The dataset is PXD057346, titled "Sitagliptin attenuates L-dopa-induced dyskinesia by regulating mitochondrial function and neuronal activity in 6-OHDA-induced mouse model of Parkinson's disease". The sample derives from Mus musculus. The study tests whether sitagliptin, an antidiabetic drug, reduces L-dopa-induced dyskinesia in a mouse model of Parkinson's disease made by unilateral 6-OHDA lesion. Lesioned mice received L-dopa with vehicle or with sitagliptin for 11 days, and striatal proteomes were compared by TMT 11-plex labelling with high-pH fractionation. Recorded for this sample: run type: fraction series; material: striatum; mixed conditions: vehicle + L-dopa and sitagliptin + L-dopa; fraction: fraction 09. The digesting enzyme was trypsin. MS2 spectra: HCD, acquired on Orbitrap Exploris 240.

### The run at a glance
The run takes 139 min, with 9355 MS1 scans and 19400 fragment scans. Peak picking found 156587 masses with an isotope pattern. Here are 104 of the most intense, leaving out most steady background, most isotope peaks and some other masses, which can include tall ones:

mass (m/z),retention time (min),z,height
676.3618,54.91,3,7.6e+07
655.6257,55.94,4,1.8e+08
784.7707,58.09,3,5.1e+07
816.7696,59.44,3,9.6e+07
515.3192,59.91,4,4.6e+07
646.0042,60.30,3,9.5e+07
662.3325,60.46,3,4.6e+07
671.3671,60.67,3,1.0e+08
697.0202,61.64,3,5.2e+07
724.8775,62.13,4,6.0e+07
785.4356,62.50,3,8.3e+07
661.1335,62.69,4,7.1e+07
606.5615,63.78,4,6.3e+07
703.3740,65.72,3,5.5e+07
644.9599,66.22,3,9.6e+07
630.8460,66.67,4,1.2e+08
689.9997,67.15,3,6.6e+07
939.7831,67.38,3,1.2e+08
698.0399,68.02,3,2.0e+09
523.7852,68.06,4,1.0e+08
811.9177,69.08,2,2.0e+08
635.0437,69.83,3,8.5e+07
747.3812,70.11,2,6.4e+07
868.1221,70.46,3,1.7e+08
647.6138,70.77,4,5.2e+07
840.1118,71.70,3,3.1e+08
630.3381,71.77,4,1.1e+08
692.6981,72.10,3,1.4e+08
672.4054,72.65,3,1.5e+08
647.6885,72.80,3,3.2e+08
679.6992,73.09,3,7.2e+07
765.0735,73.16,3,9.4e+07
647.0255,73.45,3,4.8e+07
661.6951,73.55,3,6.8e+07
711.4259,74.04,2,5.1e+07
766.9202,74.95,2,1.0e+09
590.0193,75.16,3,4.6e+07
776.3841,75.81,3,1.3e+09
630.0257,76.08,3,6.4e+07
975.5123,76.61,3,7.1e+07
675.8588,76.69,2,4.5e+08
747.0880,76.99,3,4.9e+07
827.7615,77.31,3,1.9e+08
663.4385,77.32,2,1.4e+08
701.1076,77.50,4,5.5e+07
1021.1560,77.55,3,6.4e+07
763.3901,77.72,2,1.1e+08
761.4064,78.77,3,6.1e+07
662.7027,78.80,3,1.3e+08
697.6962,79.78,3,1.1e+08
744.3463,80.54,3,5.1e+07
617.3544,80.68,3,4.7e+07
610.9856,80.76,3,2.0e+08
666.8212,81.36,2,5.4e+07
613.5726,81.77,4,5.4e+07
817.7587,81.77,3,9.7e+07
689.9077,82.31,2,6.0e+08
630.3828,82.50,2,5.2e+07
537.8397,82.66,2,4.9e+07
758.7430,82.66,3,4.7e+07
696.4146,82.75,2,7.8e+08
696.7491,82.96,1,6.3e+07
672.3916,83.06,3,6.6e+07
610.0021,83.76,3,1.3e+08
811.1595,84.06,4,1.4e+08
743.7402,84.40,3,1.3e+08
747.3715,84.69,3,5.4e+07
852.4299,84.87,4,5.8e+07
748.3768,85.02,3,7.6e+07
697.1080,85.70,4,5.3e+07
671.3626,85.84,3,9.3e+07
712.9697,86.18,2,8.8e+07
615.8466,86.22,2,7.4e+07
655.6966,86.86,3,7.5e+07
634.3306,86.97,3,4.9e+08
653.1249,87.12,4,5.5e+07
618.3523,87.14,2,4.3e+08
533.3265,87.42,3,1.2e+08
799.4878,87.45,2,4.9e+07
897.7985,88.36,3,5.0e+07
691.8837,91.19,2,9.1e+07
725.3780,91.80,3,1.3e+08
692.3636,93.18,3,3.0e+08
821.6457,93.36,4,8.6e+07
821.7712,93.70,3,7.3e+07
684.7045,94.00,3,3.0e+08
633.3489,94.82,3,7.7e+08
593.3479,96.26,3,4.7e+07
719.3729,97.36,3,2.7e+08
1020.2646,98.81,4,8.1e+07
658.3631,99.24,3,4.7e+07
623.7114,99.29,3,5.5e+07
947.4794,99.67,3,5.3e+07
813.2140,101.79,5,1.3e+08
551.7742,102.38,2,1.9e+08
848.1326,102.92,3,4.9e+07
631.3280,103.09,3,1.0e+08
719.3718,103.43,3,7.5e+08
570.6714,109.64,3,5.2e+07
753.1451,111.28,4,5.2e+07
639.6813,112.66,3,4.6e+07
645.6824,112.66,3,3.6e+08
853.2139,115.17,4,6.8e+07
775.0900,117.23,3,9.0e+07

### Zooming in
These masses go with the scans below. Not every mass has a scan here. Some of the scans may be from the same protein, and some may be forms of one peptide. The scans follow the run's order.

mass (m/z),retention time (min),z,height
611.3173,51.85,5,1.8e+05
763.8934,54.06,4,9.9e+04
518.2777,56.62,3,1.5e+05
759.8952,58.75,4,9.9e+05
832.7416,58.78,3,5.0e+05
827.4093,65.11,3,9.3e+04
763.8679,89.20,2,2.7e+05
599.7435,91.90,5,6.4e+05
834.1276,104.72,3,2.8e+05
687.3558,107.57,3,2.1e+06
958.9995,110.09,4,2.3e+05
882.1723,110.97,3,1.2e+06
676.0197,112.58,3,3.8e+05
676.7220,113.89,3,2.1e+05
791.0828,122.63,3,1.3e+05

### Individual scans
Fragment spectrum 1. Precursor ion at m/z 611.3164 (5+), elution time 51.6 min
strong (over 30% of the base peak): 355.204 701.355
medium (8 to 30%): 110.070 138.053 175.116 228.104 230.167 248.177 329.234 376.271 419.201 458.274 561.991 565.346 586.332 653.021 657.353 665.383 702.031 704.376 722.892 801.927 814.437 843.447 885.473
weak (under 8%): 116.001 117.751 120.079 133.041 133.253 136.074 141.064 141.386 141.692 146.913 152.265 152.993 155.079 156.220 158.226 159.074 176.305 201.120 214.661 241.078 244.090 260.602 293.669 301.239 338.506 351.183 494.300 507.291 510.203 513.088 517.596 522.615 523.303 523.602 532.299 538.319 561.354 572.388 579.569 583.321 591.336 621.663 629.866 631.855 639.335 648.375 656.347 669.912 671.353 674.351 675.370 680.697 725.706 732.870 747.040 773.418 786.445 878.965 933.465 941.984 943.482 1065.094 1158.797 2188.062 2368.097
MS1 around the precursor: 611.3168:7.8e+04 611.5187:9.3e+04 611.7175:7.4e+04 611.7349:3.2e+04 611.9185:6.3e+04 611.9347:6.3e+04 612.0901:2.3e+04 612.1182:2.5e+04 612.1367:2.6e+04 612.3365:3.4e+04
Candidate peptides:
- [+229.1629]-VEQDLAM[+15.9949]GTDAEGEK[+229.1629]IK[+229.1629]DPM[+15.9949]R	secure
Protein: Syntaxin-binding protein 1 (Stxbp1, O08599)
Identified fragments: b4 at 701.355 | y3-CH4SO at 355.204 | y3 at 419.201 | b5 at 814.437 | cleaved tag at 230.167 | b2 at 458.274 | y1 at 175.116 | b6 at 885.473 | b3 at 586.332 | b1 at 329.234 | y11+++ at 583.321 | y14+++ at 674.351 | a1 at 301.239 | y12+++ at 621.663 | a5 at 786.445 | y16+++ at 747.040

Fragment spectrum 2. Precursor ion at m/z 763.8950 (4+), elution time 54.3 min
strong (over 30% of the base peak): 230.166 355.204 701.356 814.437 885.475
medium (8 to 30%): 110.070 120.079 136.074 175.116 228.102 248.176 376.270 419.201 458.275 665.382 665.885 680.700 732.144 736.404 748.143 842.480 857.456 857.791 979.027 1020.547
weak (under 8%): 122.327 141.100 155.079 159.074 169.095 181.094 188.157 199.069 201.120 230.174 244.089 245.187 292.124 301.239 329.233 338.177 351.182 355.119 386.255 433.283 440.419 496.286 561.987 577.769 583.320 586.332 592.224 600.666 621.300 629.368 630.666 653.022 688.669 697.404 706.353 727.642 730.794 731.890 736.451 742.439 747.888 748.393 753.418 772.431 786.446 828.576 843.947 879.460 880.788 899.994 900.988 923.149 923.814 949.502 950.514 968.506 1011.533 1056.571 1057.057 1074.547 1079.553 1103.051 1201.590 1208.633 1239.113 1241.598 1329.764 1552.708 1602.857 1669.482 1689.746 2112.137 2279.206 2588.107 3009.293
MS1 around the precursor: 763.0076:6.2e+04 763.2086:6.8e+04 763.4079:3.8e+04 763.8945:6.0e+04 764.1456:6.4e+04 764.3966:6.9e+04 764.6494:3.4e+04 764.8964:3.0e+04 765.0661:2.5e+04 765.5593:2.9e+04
The same neutral mass as scan 1, at another charge, but 3 min later. Recurring here: scan 1's b2, b3, b4, b5, b6, y1, y3 and y11+++.
Candidate peptides:
- [+229.1629]-VEQDLAM[+15.9949]GTDAEGEK[+229.1629]IK[+229.1629]DPM[+15.9949]R	probable
Protein: Syntaxin-binding protein 1 (Stxbp1, O08599)
Identified fragments: b4 at 701.356 | y3-CH4SO at 355.204 | cleaved tag at 230.166 | b5 at 814.437 | b6 at 885.475 | y3 at 419.201 | y1 at 175.116 | b2 at 458.275 | precursor-CH4SO++++ 13C at 748.143 | b3 at 586.332 | a1 at 301.239 | y11+++ at 583.320 | b1 at 329.233 | precursor-CH4SO++++ 13C2 at 748.393 | precursor-CH4SO++++ at 747.888 | b7-CH4SO at 968.506 | b10-CH4SO at 1241.598 | a5 at 786.446

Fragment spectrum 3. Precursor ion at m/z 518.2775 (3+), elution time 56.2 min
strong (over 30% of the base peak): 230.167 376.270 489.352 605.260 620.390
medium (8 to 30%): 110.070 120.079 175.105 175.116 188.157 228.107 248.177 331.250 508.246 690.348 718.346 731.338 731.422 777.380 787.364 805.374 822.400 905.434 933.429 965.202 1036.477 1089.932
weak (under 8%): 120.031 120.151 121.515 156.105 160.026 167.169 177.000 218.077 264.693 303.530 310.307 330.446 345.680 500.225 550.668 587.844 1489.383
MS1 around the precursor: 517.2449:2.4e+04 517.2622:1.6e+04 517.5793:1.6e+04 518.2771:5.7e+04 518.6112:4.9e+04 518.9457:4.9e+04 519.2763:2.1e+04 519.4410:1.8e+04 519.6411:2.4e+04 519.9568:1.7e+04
Candidate peptides:
- TTMRDLSQMLK[+229.1629]	secure
Protein: Syntaxin-binding protein 1 (Stxbp1, O08599)
Identified fragments: y1 at 376.270 | y2 at 489.352 | cleaved tag at 230.167 | y3 at 620.390 | b5 at 605.260 | b7-H2O at 787.364 | b8 at 933.429 | b7 at 805.374 | a8 at 905.434 | a6 at 690.348 | a2 at 175.105 | y4-NH3 at 731.422 | b6 at 718.346 | a7 at 777.380

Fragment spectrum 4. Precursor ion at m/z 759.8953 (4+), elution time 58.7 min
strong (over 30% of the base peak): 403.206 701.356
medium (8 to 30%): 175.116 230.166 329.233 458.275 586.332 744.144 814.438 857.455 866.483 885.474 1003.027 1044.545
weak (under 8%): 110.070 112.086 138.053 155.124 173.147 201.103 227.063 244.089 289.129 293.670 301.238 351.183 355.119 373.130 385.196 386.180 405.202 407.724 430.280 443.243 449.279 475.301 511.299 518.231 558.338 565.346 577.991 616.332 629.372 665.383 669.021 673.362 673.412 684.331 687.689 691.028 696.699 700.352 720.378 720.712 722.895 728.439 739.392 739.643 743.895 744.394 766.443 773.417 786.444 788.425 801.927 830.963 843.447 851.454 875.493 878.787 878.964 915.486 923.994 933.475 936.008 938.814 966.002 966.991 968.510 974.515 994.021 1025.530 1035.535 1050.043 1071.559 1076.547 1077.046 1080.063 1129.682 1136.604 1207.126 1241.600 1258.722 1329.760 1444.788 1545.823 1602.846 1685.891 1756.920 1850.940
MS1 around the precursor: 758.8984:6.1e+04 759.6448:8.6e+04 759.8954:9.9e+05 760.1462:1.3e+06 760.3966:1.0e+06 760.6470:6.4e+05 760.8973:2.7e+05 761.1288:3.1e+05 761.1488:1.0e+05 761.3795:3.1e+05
Against scan 1, the neutral mass is about 15.99 Da lighter. The peaks in common include scan 1's b1, b2, b3, b4, b5, b6 and y1. Shifted by that mass, divided by the ion's charge: scan 1's y3 to 403.206, y11+++ to 577.991, y12+++ to 616.332, y14+++ to 669.021.
Candidate peptides:
- [+229.1629]-VEQDLAM[+15.9949]GTDAEGEK[+229.1629]IK[+229.1629]DPMR	secure
Protein: Syntaxin-binding protein 1 (Stxbp1, O08599)
Identified fragments: b4 at 701.356 | y3 at 403.206 | b5 at 814.438 | b6 at 885.474 | y1 at 175.116 | y14++ at 1003.027 | b2 at 458.275 | cleaved tag at 230.166 | y11++ at 866.483 | y15-CH4SO++ at 1044.545 | b3 at 586.332 | precursor-CH4SO++++ 13C at 744.144 | b1 at 329.233 | y11+++ at 577.991 | precursor-CH4SO++++ 13C2 at 744.394 | y12++ at 923.994 | y9++ at 766.443 | a5 at 786.444 | precursor-CH4SO++++ at 743.895 | y13++ at 974.515 | y10++ at 830.963 | y3-NH3 at 386.180 | a1 at 301.238 | y14+++ at 669.021 | y9+++ at 511.299 | b10-CH4SO at 1241.600 | y7++ at 673.412 | a2 at 430.280 | y3-H2O at 385.196 | int(QD) at 244.089 | b7-CH4SO at 968.510 | a3 at 558.338 | a4 at 673.362 | y15++ 13C at 1077.046 | b18+++ at 878.787 | y12-NH3++ at 915.486 | y4 at 518.231 | y14-H2O++ at 994.021 | int(EQD) at 373.130 | int(EQD-H2O) at 355.119 | immonium R-NH3 at 112.086 | y2-NH3 at 289.129 | y12+++ at 616.332 | y13-NH3++ at 966.002 | b8-CH4SO at 1025.530 | y7+++ at 449.279 | b4-NH3 at 684.331 | y15++ at 1076.547

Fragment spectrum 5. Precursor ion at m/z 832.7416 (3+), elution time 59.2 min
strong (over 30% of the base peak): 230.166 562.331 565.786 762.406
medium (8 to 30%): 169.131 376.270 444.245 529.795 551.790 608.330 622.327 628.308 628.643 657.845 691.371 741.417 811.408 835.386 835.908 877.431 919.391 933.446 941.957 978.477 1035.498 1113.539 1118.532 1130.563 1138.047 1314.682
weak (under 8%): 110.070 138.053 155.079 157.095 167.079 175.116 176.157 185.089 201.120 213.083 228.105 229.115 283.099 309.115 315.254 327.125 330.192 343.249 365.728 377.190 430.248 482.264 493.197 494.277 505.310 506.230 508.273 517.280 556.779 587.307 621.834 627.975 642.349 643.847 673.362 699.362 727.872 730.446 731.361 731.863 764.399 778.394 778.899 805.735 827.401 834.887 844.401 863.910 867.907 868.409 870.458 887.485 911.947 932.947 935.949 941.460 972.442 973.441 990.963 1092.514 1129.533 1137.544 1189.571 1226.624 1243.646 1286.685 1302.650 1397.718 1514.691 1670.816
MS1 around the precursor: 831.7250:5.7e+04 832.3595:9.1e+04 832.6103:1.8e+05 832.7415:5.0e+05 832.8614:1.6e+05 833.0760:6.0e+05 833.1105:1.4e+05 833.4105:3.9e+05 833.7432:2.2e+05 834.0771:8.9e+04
Candidate peptides:
- [+229.1629]-LC[+57.0215]RVEQDLAM[+15.9949]GTDAEGEK[+229.1629]	secure
Protein: Syntaxin-binding protein 1 (Stxbp1, O08599)
Identified fragments: b7++ at 565.786 | y3 at 562.331 | y5 at 762.406 | cleaved tag at 230.166 | b9++ at 657.845 | b7 at 1130.563 | y4 at 691.371 | y1 at 376.270 | y6 at 877.431 | b8++ at 622.327 | y8 at 1035.498 | precursor-CH4SO+++ at 811.408 | y9-CH4SO at 1118.532 | b7-NH3 at 1113.539 | b5++ at 444.245 | b9 at 1314.682 | b4-NH3 at 741.417 | y7 at 978.477 | b3-NH3 at 642.349 | y10-CH4SO at 1189.571 | y2 at 505.310 | b5-NH3 at 870.458 | b8 at 1243.646 | int(VE-CO) at 201.120 | b1 at 343.249 | y4-H2O at 673.362 | y11-CH4SO at 1302.650 | b5 at 887.485 | a9 at 1286.685 | b13++ 13C at 868.409 | b13++ at 867.907 | b6++ at 508.273 | int(VE) at 229.115 | b10-CH4SO at 1397.718 | b10++ 13C at 731.863 | b8-NH3 at 1226.624 | b10++ at 731.361 | b3++ at 330.192 | b13-CH4SO at 1670.816 | b7-H2O++ at 556.779 | a1 at 315.254

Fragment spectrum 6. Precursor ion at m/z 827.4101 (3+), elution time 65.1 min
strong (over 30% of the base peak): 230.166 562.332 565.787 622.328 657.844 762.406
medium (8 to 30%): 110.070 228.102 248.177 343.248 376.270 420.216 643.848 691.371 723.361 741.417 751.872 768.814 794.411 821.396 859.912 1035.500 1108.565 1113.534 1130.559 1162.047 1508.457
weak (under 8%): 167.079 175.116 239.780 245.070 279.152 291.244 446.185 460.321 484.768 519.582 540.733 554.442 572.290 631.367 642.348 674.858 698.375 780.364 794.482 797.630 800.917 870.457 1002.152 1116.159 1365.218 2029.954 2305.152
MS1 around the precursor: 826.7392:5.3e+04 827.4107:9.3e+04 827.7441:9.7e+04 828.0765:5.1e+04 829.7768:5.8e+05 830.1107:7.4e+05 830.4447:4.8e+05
Compared with scan 5, the neutral mass is about 15.99 Da lighter. The peaks in common include that scan's b7++, b8++, b9++, y1, y3, y4, y5 and y8. Moved by the same mass, divided by the ion's charge: scan 5's b10++ to 723.361, b13++ to 859.912.
Candidate peptides:
- [+229.1629]-LC[+57.0215]RVEQDLAMGTDAEGEK[+229.1629]	secure
Protein: Syntaxin-binding protein 1 (Stxbp1, O08599)
Identified fragments: b7++ at 565.787 | cleaved tag at 230.166 | y3 at 562.332 | y5 at 762.406 | b9++ at 657.844 | b8++ at 622.328 | y1 at 376.270 | b13++ at 859.912 | y8 at 1035.500 | b7 at 1130.559 | b7-NH3 at 1113.534 | y4 at 691.371 | b4-NH3 at 741.417 | b10++ at 723.361 | b1 at 343.248 | b11++ at 751.872 | b5-NH3 at 870.457 | b3-NH3 at 642.348

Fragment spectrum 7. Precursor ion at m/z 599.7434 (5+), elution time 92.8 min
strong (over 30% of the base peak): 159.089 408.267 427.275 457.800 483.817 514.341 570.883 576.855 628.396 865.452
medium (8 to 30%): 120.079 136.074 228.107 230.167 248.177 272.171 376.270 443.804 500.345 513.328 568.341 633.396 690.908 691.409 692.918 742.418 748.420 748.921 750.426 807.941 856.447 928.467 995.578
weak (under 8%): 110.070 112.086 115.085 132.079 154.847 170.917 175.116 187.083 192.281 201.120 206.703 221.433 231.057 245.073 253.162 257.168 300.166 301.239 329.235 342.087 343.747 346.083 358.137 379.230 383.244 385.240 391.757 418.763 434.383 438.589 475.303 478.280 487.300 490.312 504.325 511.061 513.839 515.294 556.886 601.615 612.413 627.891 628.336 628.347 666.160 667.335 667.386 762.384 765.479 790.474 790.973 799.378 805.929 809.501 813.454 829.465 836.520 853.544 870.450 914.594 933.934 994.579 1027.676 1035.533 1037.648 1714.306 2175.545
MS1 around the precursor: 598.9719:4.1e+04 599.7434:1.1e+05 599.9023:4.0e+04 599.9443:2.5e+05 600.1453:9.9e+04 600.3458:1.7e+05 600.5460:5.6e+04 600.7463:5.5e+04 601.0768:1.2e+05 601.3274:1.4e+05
Candidate peptides:
- [+229.1629]-VK[+229.1629]EVLLDEDDDLWIALRHK[+229.1629]	secure
Protein: Syntaxin-binding protein 1 (Stxbp1, O08599)
Identified fragments: y7++ at 576.855 | b7++ at 628.396 | y6++ at 483.817 | b5++ at 514.341 | immonium W at 159.089 | b11++ at 865.452 | b4++ at 457.800 | y5++ at 427.275 | b3++ at 408.267 | b6++ at 570.883 | y8++ at 633.396 | cleaved tag at 230.167 | y1 at 376.270 | y2 at 513.328 | y9++ 13C at 691.409 | b8++ at 692.918 | b9++ at 750.426 | b10++ at 807.941 | y10++ 13C at 748.921 | int(LW-CO) at 272.171 | y9++ at 690.908 | b11-H2O++ at 856.447 | y7-NH3++ at 568.341 | y10++ at 748.420 | int(DE) at 245.073 | y11++ at 805.929 | y5-NH3++ at 418.763 | y5-NH3 at 836.520 | immonium H at 110.070 | b5 at 1027.676 | immonium R-NH3 at 112.086 | y2++ at 257.168 | y4-NH3++ at 383.244 | b4 at 914.594 | y6-NH3++ at 475.303 | int(K[+229.1629]E) at 487.300 | y5 at 853.544 | y4-NH3 at 765.479 | y12++ at 870.450 | int(DD) at 231.057 | b2++ at 343.747 | int(LW) at 300.166 | int(DDD) at 346.083 | b1 at 329.235 | y4++ at 391.757 | int(ALRH) at 478.280 | a1 at 301.239

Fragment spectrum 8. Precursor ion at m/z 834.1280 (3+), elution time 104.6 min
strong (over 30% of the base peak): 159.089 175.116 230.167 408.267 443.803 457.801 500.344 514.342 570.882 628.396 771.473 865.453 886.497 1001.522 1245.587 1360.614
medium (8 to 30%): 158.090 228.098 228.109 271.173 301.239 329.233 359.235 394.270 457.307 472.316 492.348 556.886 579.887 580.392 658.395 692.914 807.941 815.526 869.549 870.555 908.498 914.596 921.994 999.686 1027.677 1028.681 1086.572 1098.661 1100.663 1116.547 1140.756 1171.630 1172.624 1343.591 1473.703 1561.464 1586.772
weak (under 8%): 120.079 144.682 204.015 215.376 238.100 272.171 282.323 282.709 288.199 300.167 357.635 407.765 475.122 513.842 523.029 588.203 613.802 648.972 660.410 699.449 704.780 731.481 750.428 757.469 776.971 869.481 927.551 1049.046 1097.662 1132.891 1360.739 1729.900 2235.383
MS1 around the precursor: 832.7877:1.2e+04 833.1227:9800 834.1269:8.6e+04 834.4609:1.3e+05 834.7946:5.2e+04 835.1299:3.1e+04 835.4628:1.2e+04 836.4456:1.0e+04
Against scan 7, the neutral mass is about 494.32 Da lighter. Shared peaks include scan 7's b5, b5++, b6++, b7++, b8++, b9++, b10++ and b11++. Shifted by that mass: scan 7's y5 to 359.235 (y3 here).
Candidate peptides:
- [+229.1629]-VK[+229.1629]EVLLDEDDDLWIALR	secure
Protein: Syntaxin-binding protein 1 (Stxbp1, O08599)
Identified fragments: b3++ at 408.267 | b5++ at 514.342 | b4++ at 457.801 | y6 at 771.473 | b7++ at 628.396 | y11 at 1360.614 | y1 at 175.116 | y10 at 1245.587 | b11++ at 865.453 | y7 at 886.497 | cleaved tag at 230.167 | b6++ at 570.882 | immonium W at 159.089 | y8 at 1001.522 | y9 at 1116.547 | y5 at 658.395 | y12 at 1473.703 | b12++ at 921.994 | b1 at 329.233 | y4 at 472.316 | b4 at 914.596 | y3 at 359.235 | b3 at 815.526 | b5 13C at 1028.681 | b8++ at 692.914 | y13 at 1586.772 | y11-NH3 at 1343.591 | a1 at 301.239 | y1-NH3 at 158.090 | b10++ at 807.941 | b5 at 1027.677 | y2-NH3 at 271.173 | b6 at 1140.756 | a5 at 999.686 | y16++ at 1086.572 | int(LW) at 300.167 | int(LW-CO) at 272.171 | b11 at 1729.900 | y7-NH3 at 869.481 | b9++ at 750.428 | y2 at 288.199 | int(DEDD) at 475.122 | int(K[+229.1629]EVL) at 699.449

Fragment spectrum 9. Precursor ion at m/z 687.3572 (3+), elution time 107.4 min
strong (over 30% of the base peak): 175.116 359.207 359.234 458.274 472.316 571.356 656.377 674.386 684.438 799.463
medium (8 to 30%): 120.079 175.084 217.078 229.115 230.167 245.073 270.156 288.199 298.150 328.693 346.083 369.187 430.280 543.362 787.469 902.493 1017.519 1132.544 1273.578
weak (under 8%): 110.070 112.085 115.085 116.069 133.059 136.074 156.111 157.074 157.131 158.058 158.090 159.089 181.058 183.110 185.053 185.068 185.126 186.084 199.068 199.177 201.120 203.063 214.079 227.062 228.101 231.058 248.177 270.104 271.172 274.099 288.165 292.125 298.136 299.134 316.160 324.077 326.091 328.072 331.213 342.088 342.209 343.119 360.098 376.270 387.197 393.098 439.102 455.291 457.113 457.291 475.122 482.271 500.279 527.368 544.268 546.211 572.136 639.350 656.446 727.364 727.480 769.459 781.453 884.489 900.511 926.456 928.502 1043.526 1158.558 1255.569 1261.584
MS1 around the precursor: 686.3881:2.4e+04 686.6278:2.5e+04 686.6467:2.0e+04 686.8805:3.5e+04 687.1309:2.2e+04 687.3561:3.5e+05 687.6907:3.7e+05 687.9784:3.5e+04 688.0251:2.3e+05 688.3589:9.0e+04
Against scan 8, this peptide measures about 440.31 Da lighter. Recurring here: that scan's y1, y2, y3 and y4.
Candidate peptides:
- [+229.1629]-EVLLDEDDDLW[+15.9949]IALR	probable
Protein: Syntaxin-binding protein 1 (Stxbp1, O08599)
Identified fragments: b3 at 571.356 | b2 at 458.274 | b5 at 799.463 | y1 at 175.116 | b4 at 684.438 | y5 at 674.386 | y4 at 472.316 | y3 at 359.234 | b1 at 359.207 | y6 at 787.469 | b9 at 1273.578 | int(DE) at 245.073 | a2 at 430.280 | cleaved tag at 230.167 | y7 at 902.493 | a3 at 543.362 | int(DE-CO) at 217.078 | y8 at 1017.519 | y2 at 288.199 | y9 at 1132.544 | int(DDD) at 346.083 | int(LD) at 229.115 | int(LD-CO) at 201.120 | int(DD) at 231.058 | b6 at 928.502 | a1 at 331.213 | y2-NH3 at 271.172 | y3-NH3 at 342.209 | y1-NH3 at 158.090 | int(DED-H2O) at 342.088 | int(LW[+15.9949]) at 316.160 | int(IA) at 185.126 | int(IA-CO) at 157.131 | int(DE-H2O) at 227.062 | b7 at 1043.526 | int(DED) at 360.098 | b8 at 1158.558 | int(DD-CO) at 203.063 | int(LW[+15.9949]-CO) at 288.165 | b9-H2O at 1255.569 | immonium R-NH3 at 112.085 | a6 at 900.511 | a4 at 656.446 | int(DEDD) at 475.122 | immonium W at 159.089 | y10 at 1261.584 | int(LW[+15.9949]IA) at 500.279 | y4-NH3 at 455.291 | y7-H2O at 884.489 | int(DDLW[+15.9949]) at 546.211 | b5-H2O at 781.453 | int(W[+15.9949]IA) at 387.197 | int(DLW[+15.9949]I) at 544.268

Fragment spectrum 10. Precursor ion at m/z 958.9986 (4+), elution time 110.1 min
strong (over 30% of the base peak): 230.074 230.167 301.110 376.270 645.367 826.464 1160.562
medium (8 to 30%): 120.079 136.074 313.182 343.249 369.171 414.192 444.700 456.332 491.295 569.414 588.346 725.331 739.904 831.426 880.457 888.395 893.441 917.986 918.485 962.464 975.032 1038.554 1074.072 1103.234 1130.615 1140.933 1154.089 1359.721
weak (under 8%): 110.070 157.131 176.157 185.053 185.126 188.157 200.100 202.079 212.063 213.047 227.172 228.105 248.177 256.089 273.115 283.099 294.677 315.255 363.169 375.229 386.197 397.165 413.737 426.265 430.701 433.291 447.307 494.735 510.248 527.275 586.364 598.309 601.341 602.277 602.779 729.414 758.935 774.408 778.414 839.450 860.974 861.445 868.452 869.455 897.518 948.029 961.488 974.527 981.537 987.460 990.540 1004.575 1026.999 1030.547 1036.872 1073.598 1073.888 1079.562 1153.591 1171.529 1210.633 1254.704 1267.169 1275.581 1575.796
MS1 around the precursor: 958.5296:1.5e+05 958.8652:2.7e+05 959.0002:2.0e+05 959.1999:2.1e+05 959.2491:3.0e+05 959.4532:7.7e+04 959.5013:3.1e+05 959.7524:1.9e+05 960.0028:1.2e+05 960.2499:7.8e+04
Candidate peptides:
- DNALLAQLIQDK[+229.1629]LDAYK[+229.1629]ADDPTMGEGPDK[+229.1629]	secure
Protein: Syntaxin-binding protein 1 (Stxbp1, O08599)
Identified fragments: b3 at 301.110 | b2 at 230.074 | cleaved tag at 230.167 | y1 at 376.270 | y9 at 1160.562 | y4 at 645.367 | b4 at 414.192 | y6 at 831.426 | y3 at 588.346 | int(LAQ) at 313.182 | y2 at 491.295 | immonium Y at 136.074 | y7 at 962.464 | int(DK[+229.1629]L) at 586.364 | y10 at 1275.581 | int(AQ) at 200.100 | y15++ at 1026.999 | y3++ at 294.677 | a2 at 202.079 | b6 at 598.309 | b5-NH3 at 510.248 | b2-NH3 at 213.047 | int(AL) at 185.126 | b4-NH3 at 397.165 | y5 at 774.408 | int(LLAQ) at 426.265 | b5 at 527.275 | a3 at 273.115 | int(AL-CO) at 157.131 | b3-H2O at 283.099 | b2-H2O at 212.063 | int(LL) at 227.172 | a4 at 386.197 | b8 at 839.450 | int(QDK[+229.1629]) at 601.341

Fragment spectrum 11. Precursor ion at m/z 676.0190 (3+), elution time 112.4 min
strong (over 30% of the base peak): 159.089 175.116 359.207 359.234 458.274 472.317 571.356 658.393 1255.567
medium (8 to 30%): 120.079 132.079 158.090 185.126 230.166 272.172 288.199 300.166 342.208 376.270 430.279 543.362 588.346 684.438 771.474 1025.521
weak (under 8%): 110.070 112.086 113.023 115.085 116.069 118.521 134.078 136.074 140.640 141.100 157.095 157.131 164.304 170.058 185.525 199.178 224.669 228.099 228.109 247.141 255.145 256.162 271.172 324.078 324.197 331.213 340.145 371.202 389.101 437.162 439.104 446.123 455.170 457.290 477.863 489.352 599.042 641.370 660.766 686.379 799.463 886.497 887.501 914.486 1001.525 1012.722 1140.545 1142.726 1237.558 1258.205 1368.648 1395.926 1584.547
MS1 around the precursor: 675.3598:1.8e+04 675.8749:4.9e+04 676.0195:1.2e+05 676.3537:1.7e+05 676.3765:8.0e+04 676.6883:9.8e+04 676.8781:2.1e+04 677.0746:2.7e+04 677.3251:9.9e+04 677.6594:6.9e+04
Against scan 9, this peptide measures about 34.01 Da lighter. Shared peaks include scan 9's b2, b3, b4, b5, y1, y2, y3 and y4.
Candidate peptides:
- [+229.1629]-EVLLDED[-18.0106]DDLWIALR	uncertain
- [+229.1629]-EVLLDE[-18.0106]DDDLWIALR	outside chance
Too few site-determining ions to place the modification firmly.
Protein: Syntaxin-binding protein 1 (Stxbp1, O08599)
Identified fragments for the leading candidate: b3 at 571.356 | y5 at 658.393 | b2 at 458.274 | y4 at 472.317 | immonium W at 159.089 | y1 at 175.116 | b9 at 1255.567 | y3 at 359.234 | b1 at 359.207 | b4 at 684.438 | y6 at 771.474 | cleaved tag at 230.166 | a2 at 430.279 | y3-NH3 at 342.208 | int(LW-CO) at 272.172 | int(LW) at 300.166 | int(IA) at 185.126 | y1-NH3 at 158.090 | a3 at 543.362 | b7 at 1025.521 | y2 at 288.199 | int(IA-CO) at 157.131 | int(LDED[-18.0106]) at 455.170 | a1 at 331.213 | y2-NH3 at 271.172 | b10 at 1368.648 | y8 at 1001.525 | b8 at 1140.545 | int(WIA) at 371.202 | b5 at 799.463 | b9-H2O at 1237.558 | y7 at 886.497 | y5-NH3 at 641.370 | immonium R-NH3 at 112.086

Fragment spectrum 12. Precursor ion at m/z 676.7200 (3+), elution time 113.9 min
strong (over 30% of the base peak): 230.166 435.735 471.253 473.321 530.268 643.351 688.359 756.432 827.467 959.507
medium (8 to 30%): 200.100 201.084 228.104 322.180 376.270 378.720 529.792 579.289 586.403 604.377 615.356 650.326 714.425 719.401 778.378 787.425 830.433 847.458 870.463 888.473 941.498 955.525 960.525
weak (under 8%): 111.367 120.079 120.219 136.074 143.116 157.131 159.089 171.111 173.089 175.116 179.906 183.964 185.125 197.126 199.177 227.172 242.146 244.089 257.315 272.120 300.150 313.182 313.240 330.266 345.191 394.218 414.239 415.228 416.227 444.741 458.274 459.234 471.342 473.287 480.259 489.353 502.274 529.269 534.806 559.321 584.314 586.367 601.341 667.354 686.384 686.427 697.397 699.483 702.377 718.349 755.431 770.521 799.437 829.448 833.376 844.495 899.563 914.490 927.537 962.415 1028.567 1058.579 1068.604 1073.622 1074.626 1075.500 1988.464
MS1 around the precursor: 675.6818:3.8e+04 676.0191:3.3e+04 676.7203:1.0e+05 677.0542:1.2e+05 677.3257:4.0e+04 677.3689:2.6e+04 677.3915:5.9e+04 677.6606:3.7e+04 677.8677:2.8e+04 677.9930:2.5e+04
Candidate peptides:
- [+229.1629]-DNALLAQLIQDK[+229.1629]LD	secure
Protein: Syntaxin-binding protein 1 (Stxbp1, O08599)
Identified fragments: b4 at 643.351 | b5 at 756.432 | cleaved tag at 230.166 | b3 at 530.268 | b6 at 827.467 | b7 at 955.525 | y5 at 847.458 | y3 at 604.377 | y4 at 719.401 | a4 at 615.356 | int(IQDK[+229.1629]) at 714.425 | y5-NH3 at 830.433 | b2 at 459.234 | y5-H2O at 829.448 | a3 at 502.274 | y8++ at 601.341 | b8 at 1068.604 | int(LAQ) at 313.182 | y7 13C at 1074.626 | y3-H2O at 586.367 | y7 at 1073.622 | b1 at 345.191 | y5-H2O++ at 415.228 | y4-NH3 at 702.377

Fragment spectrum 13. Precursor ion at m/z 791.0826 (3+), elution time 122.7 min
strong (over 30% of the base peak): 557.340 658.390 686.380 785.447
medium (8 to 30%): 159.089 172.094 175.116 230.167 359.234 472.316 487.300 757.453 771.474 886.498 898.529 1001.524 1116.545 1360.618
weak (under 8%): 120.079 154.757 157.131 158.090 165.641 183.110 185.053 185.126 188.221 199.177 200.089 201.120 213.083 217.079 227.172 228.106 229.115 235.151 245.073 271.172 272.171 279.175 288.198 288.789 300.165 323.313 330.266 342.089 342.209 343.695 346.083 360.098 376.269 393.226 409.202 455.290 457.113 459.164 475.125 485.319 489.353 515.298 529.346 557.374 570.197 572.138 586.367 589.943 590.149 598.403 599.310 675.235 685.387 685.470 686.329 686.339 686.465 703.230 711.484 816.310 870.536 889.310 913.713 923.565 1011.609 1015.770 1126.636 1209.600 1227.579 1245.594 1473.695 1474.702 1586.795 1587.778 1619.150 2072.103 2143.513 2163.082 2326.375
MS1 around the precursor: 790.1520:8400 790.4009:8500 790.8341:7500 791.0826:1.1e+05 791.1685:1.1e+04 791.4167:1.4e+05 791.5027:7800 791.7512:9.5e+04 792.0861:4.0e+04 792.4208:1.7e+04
Against scan 8, the neutral mass is about 129.14 Da lighter. Shared peaks include scan 8's y4, y6, y7, y8, y9, y10, y11 and y12. Moved by the same mass, divided by the ion's charge: scan 8's b3 to 686.380, b3++ to 343.695, b4 to 785.447, b4++ to 393.226, b5 to 898.529.
Candidate peptides:
- [+229.1629]-VK[+100.0160]EVLLDEDDDLWIALR	probable
Protein: Syntaxin-binding protein 1 (Stxbp1, O08599)
Identified fragments: b3 at 686.380 | b4 at 785.447 | b2 at 557.340 | a3 at 658.390 | b5 at 898.529 | y6 at 771.474 | y1 at 175.116 | y3 at 359.234 | y7 at 886.498 | y11 at 1360.618 | y4 at 472.316 | immonium W at 159.089 | cleaved tag at 230.167 | a4 at 757.453 | y8 at 1001.524 | y9 at 1116.545 | y2 at 288.198 | y10 at 1245.594 | b6 at 1011.609 | int(EV) at 229.115 | int(DE-CO) at 217.079 | y12 13C at 1474.702 | a2 at 529.346 | int(DE) at 245.073 | a5 at 870.536 | y2-NH3 at 271.172 | y12 at 1473.695 | y10-H2O at 1227.579 | int(DED) at 360.098 | int(LW-CO) at 272.171 | int(DDD) at 346.083 | int(LW) at 300.165 | int(LL-CO) at 199.177 | int(IA) at 185.126 | b3++ at 343.695 | y3-NH3 at 342.209 | int(IA-CO) at 157.131 | int(DDDL) at 459.164 | int(DEDD) at 475.125 | y4-NH3 at 455.290 | y1-NH3 at 158.090 | int(EV-CO) at 201.120 | b7 at 1126.636 | int(LL) at 227.172 | int(DED-H2O) at 342.089 | b4++ at 393.226 | b2++ at 279.175

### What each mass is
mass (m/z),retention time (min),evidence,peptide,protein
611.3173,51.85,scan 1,[+229.1629]-VEQDLAM[+15.9949]GTDAEGEK[+229.1629]IK[+229.1629]DPM[+15.9949]R,Stxbp1
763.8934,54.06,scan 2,[+229.1629]-VEQDLAM[+15.9949]GTDAEGEK[+229.1629]IK[+229.1629]DPM[+15.9949]R,Stxbp1
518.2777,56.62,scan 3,TTMRDLSQMLK[+229.1629],Stxbp1
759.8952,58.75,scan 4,[+229.1629]-VEQDLAM[+15.9949]GTDAEGEK[+229.1629]IK[+229.1629]DPMR,Stxbp1
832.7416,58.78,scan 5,[+229.1629]-LC[+57.0215]RVEQDLAM[+15.9949]GTDAEGEK[+229.1629],Stxbp1
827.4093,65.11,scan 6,[+229.1629]-LC[+57.0215]RVEQDLAMGTDAEGEK[+229.1629],Stxbp1
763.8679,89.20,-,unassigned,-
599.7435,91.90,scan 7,[+229.1629]-VK[+229.1629]EVLLDEDDDLWIALRHK[+229.1629],Stxbp1
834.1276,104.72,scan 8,[+229.1629]-VK[+229.1629]EVLLDEDDDLWIALR,Stxbp1
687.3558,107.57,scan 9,[+229.1629]-EVLLDEDDDLW[+15.9949]IALR,Stxbp1
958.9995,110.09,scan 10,DNALLAQLIQDK[+229.1629]LDAYK[+229.1629]ADDPTMGEGPDK[+229.1629],Stxbp1
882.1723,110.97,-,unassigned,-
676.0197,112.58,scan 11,[+229.1629]-EVLLDED[-18.0106]DDLWIALR (site uncertain),Stxbp1
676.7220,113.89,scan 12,[+229.1629]-DNALLAQLIQDK[+229.1629]LD,Stxbp1
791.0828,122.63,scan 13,[+229.1629]-VK[+100.0160]EVLLDEDDDLWIALR,Stxbp1

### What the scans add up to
- Scans 1, 2, 3, 4, 5, 6, 7, 8, 9, 10, 11, 12 and 13: 8 peptides of Syntaxin-binding protein 1 (Stxbp1, O08599). These scans cover residues 197-225, 276-294, 322-332 and 365-388 of its 594 residues.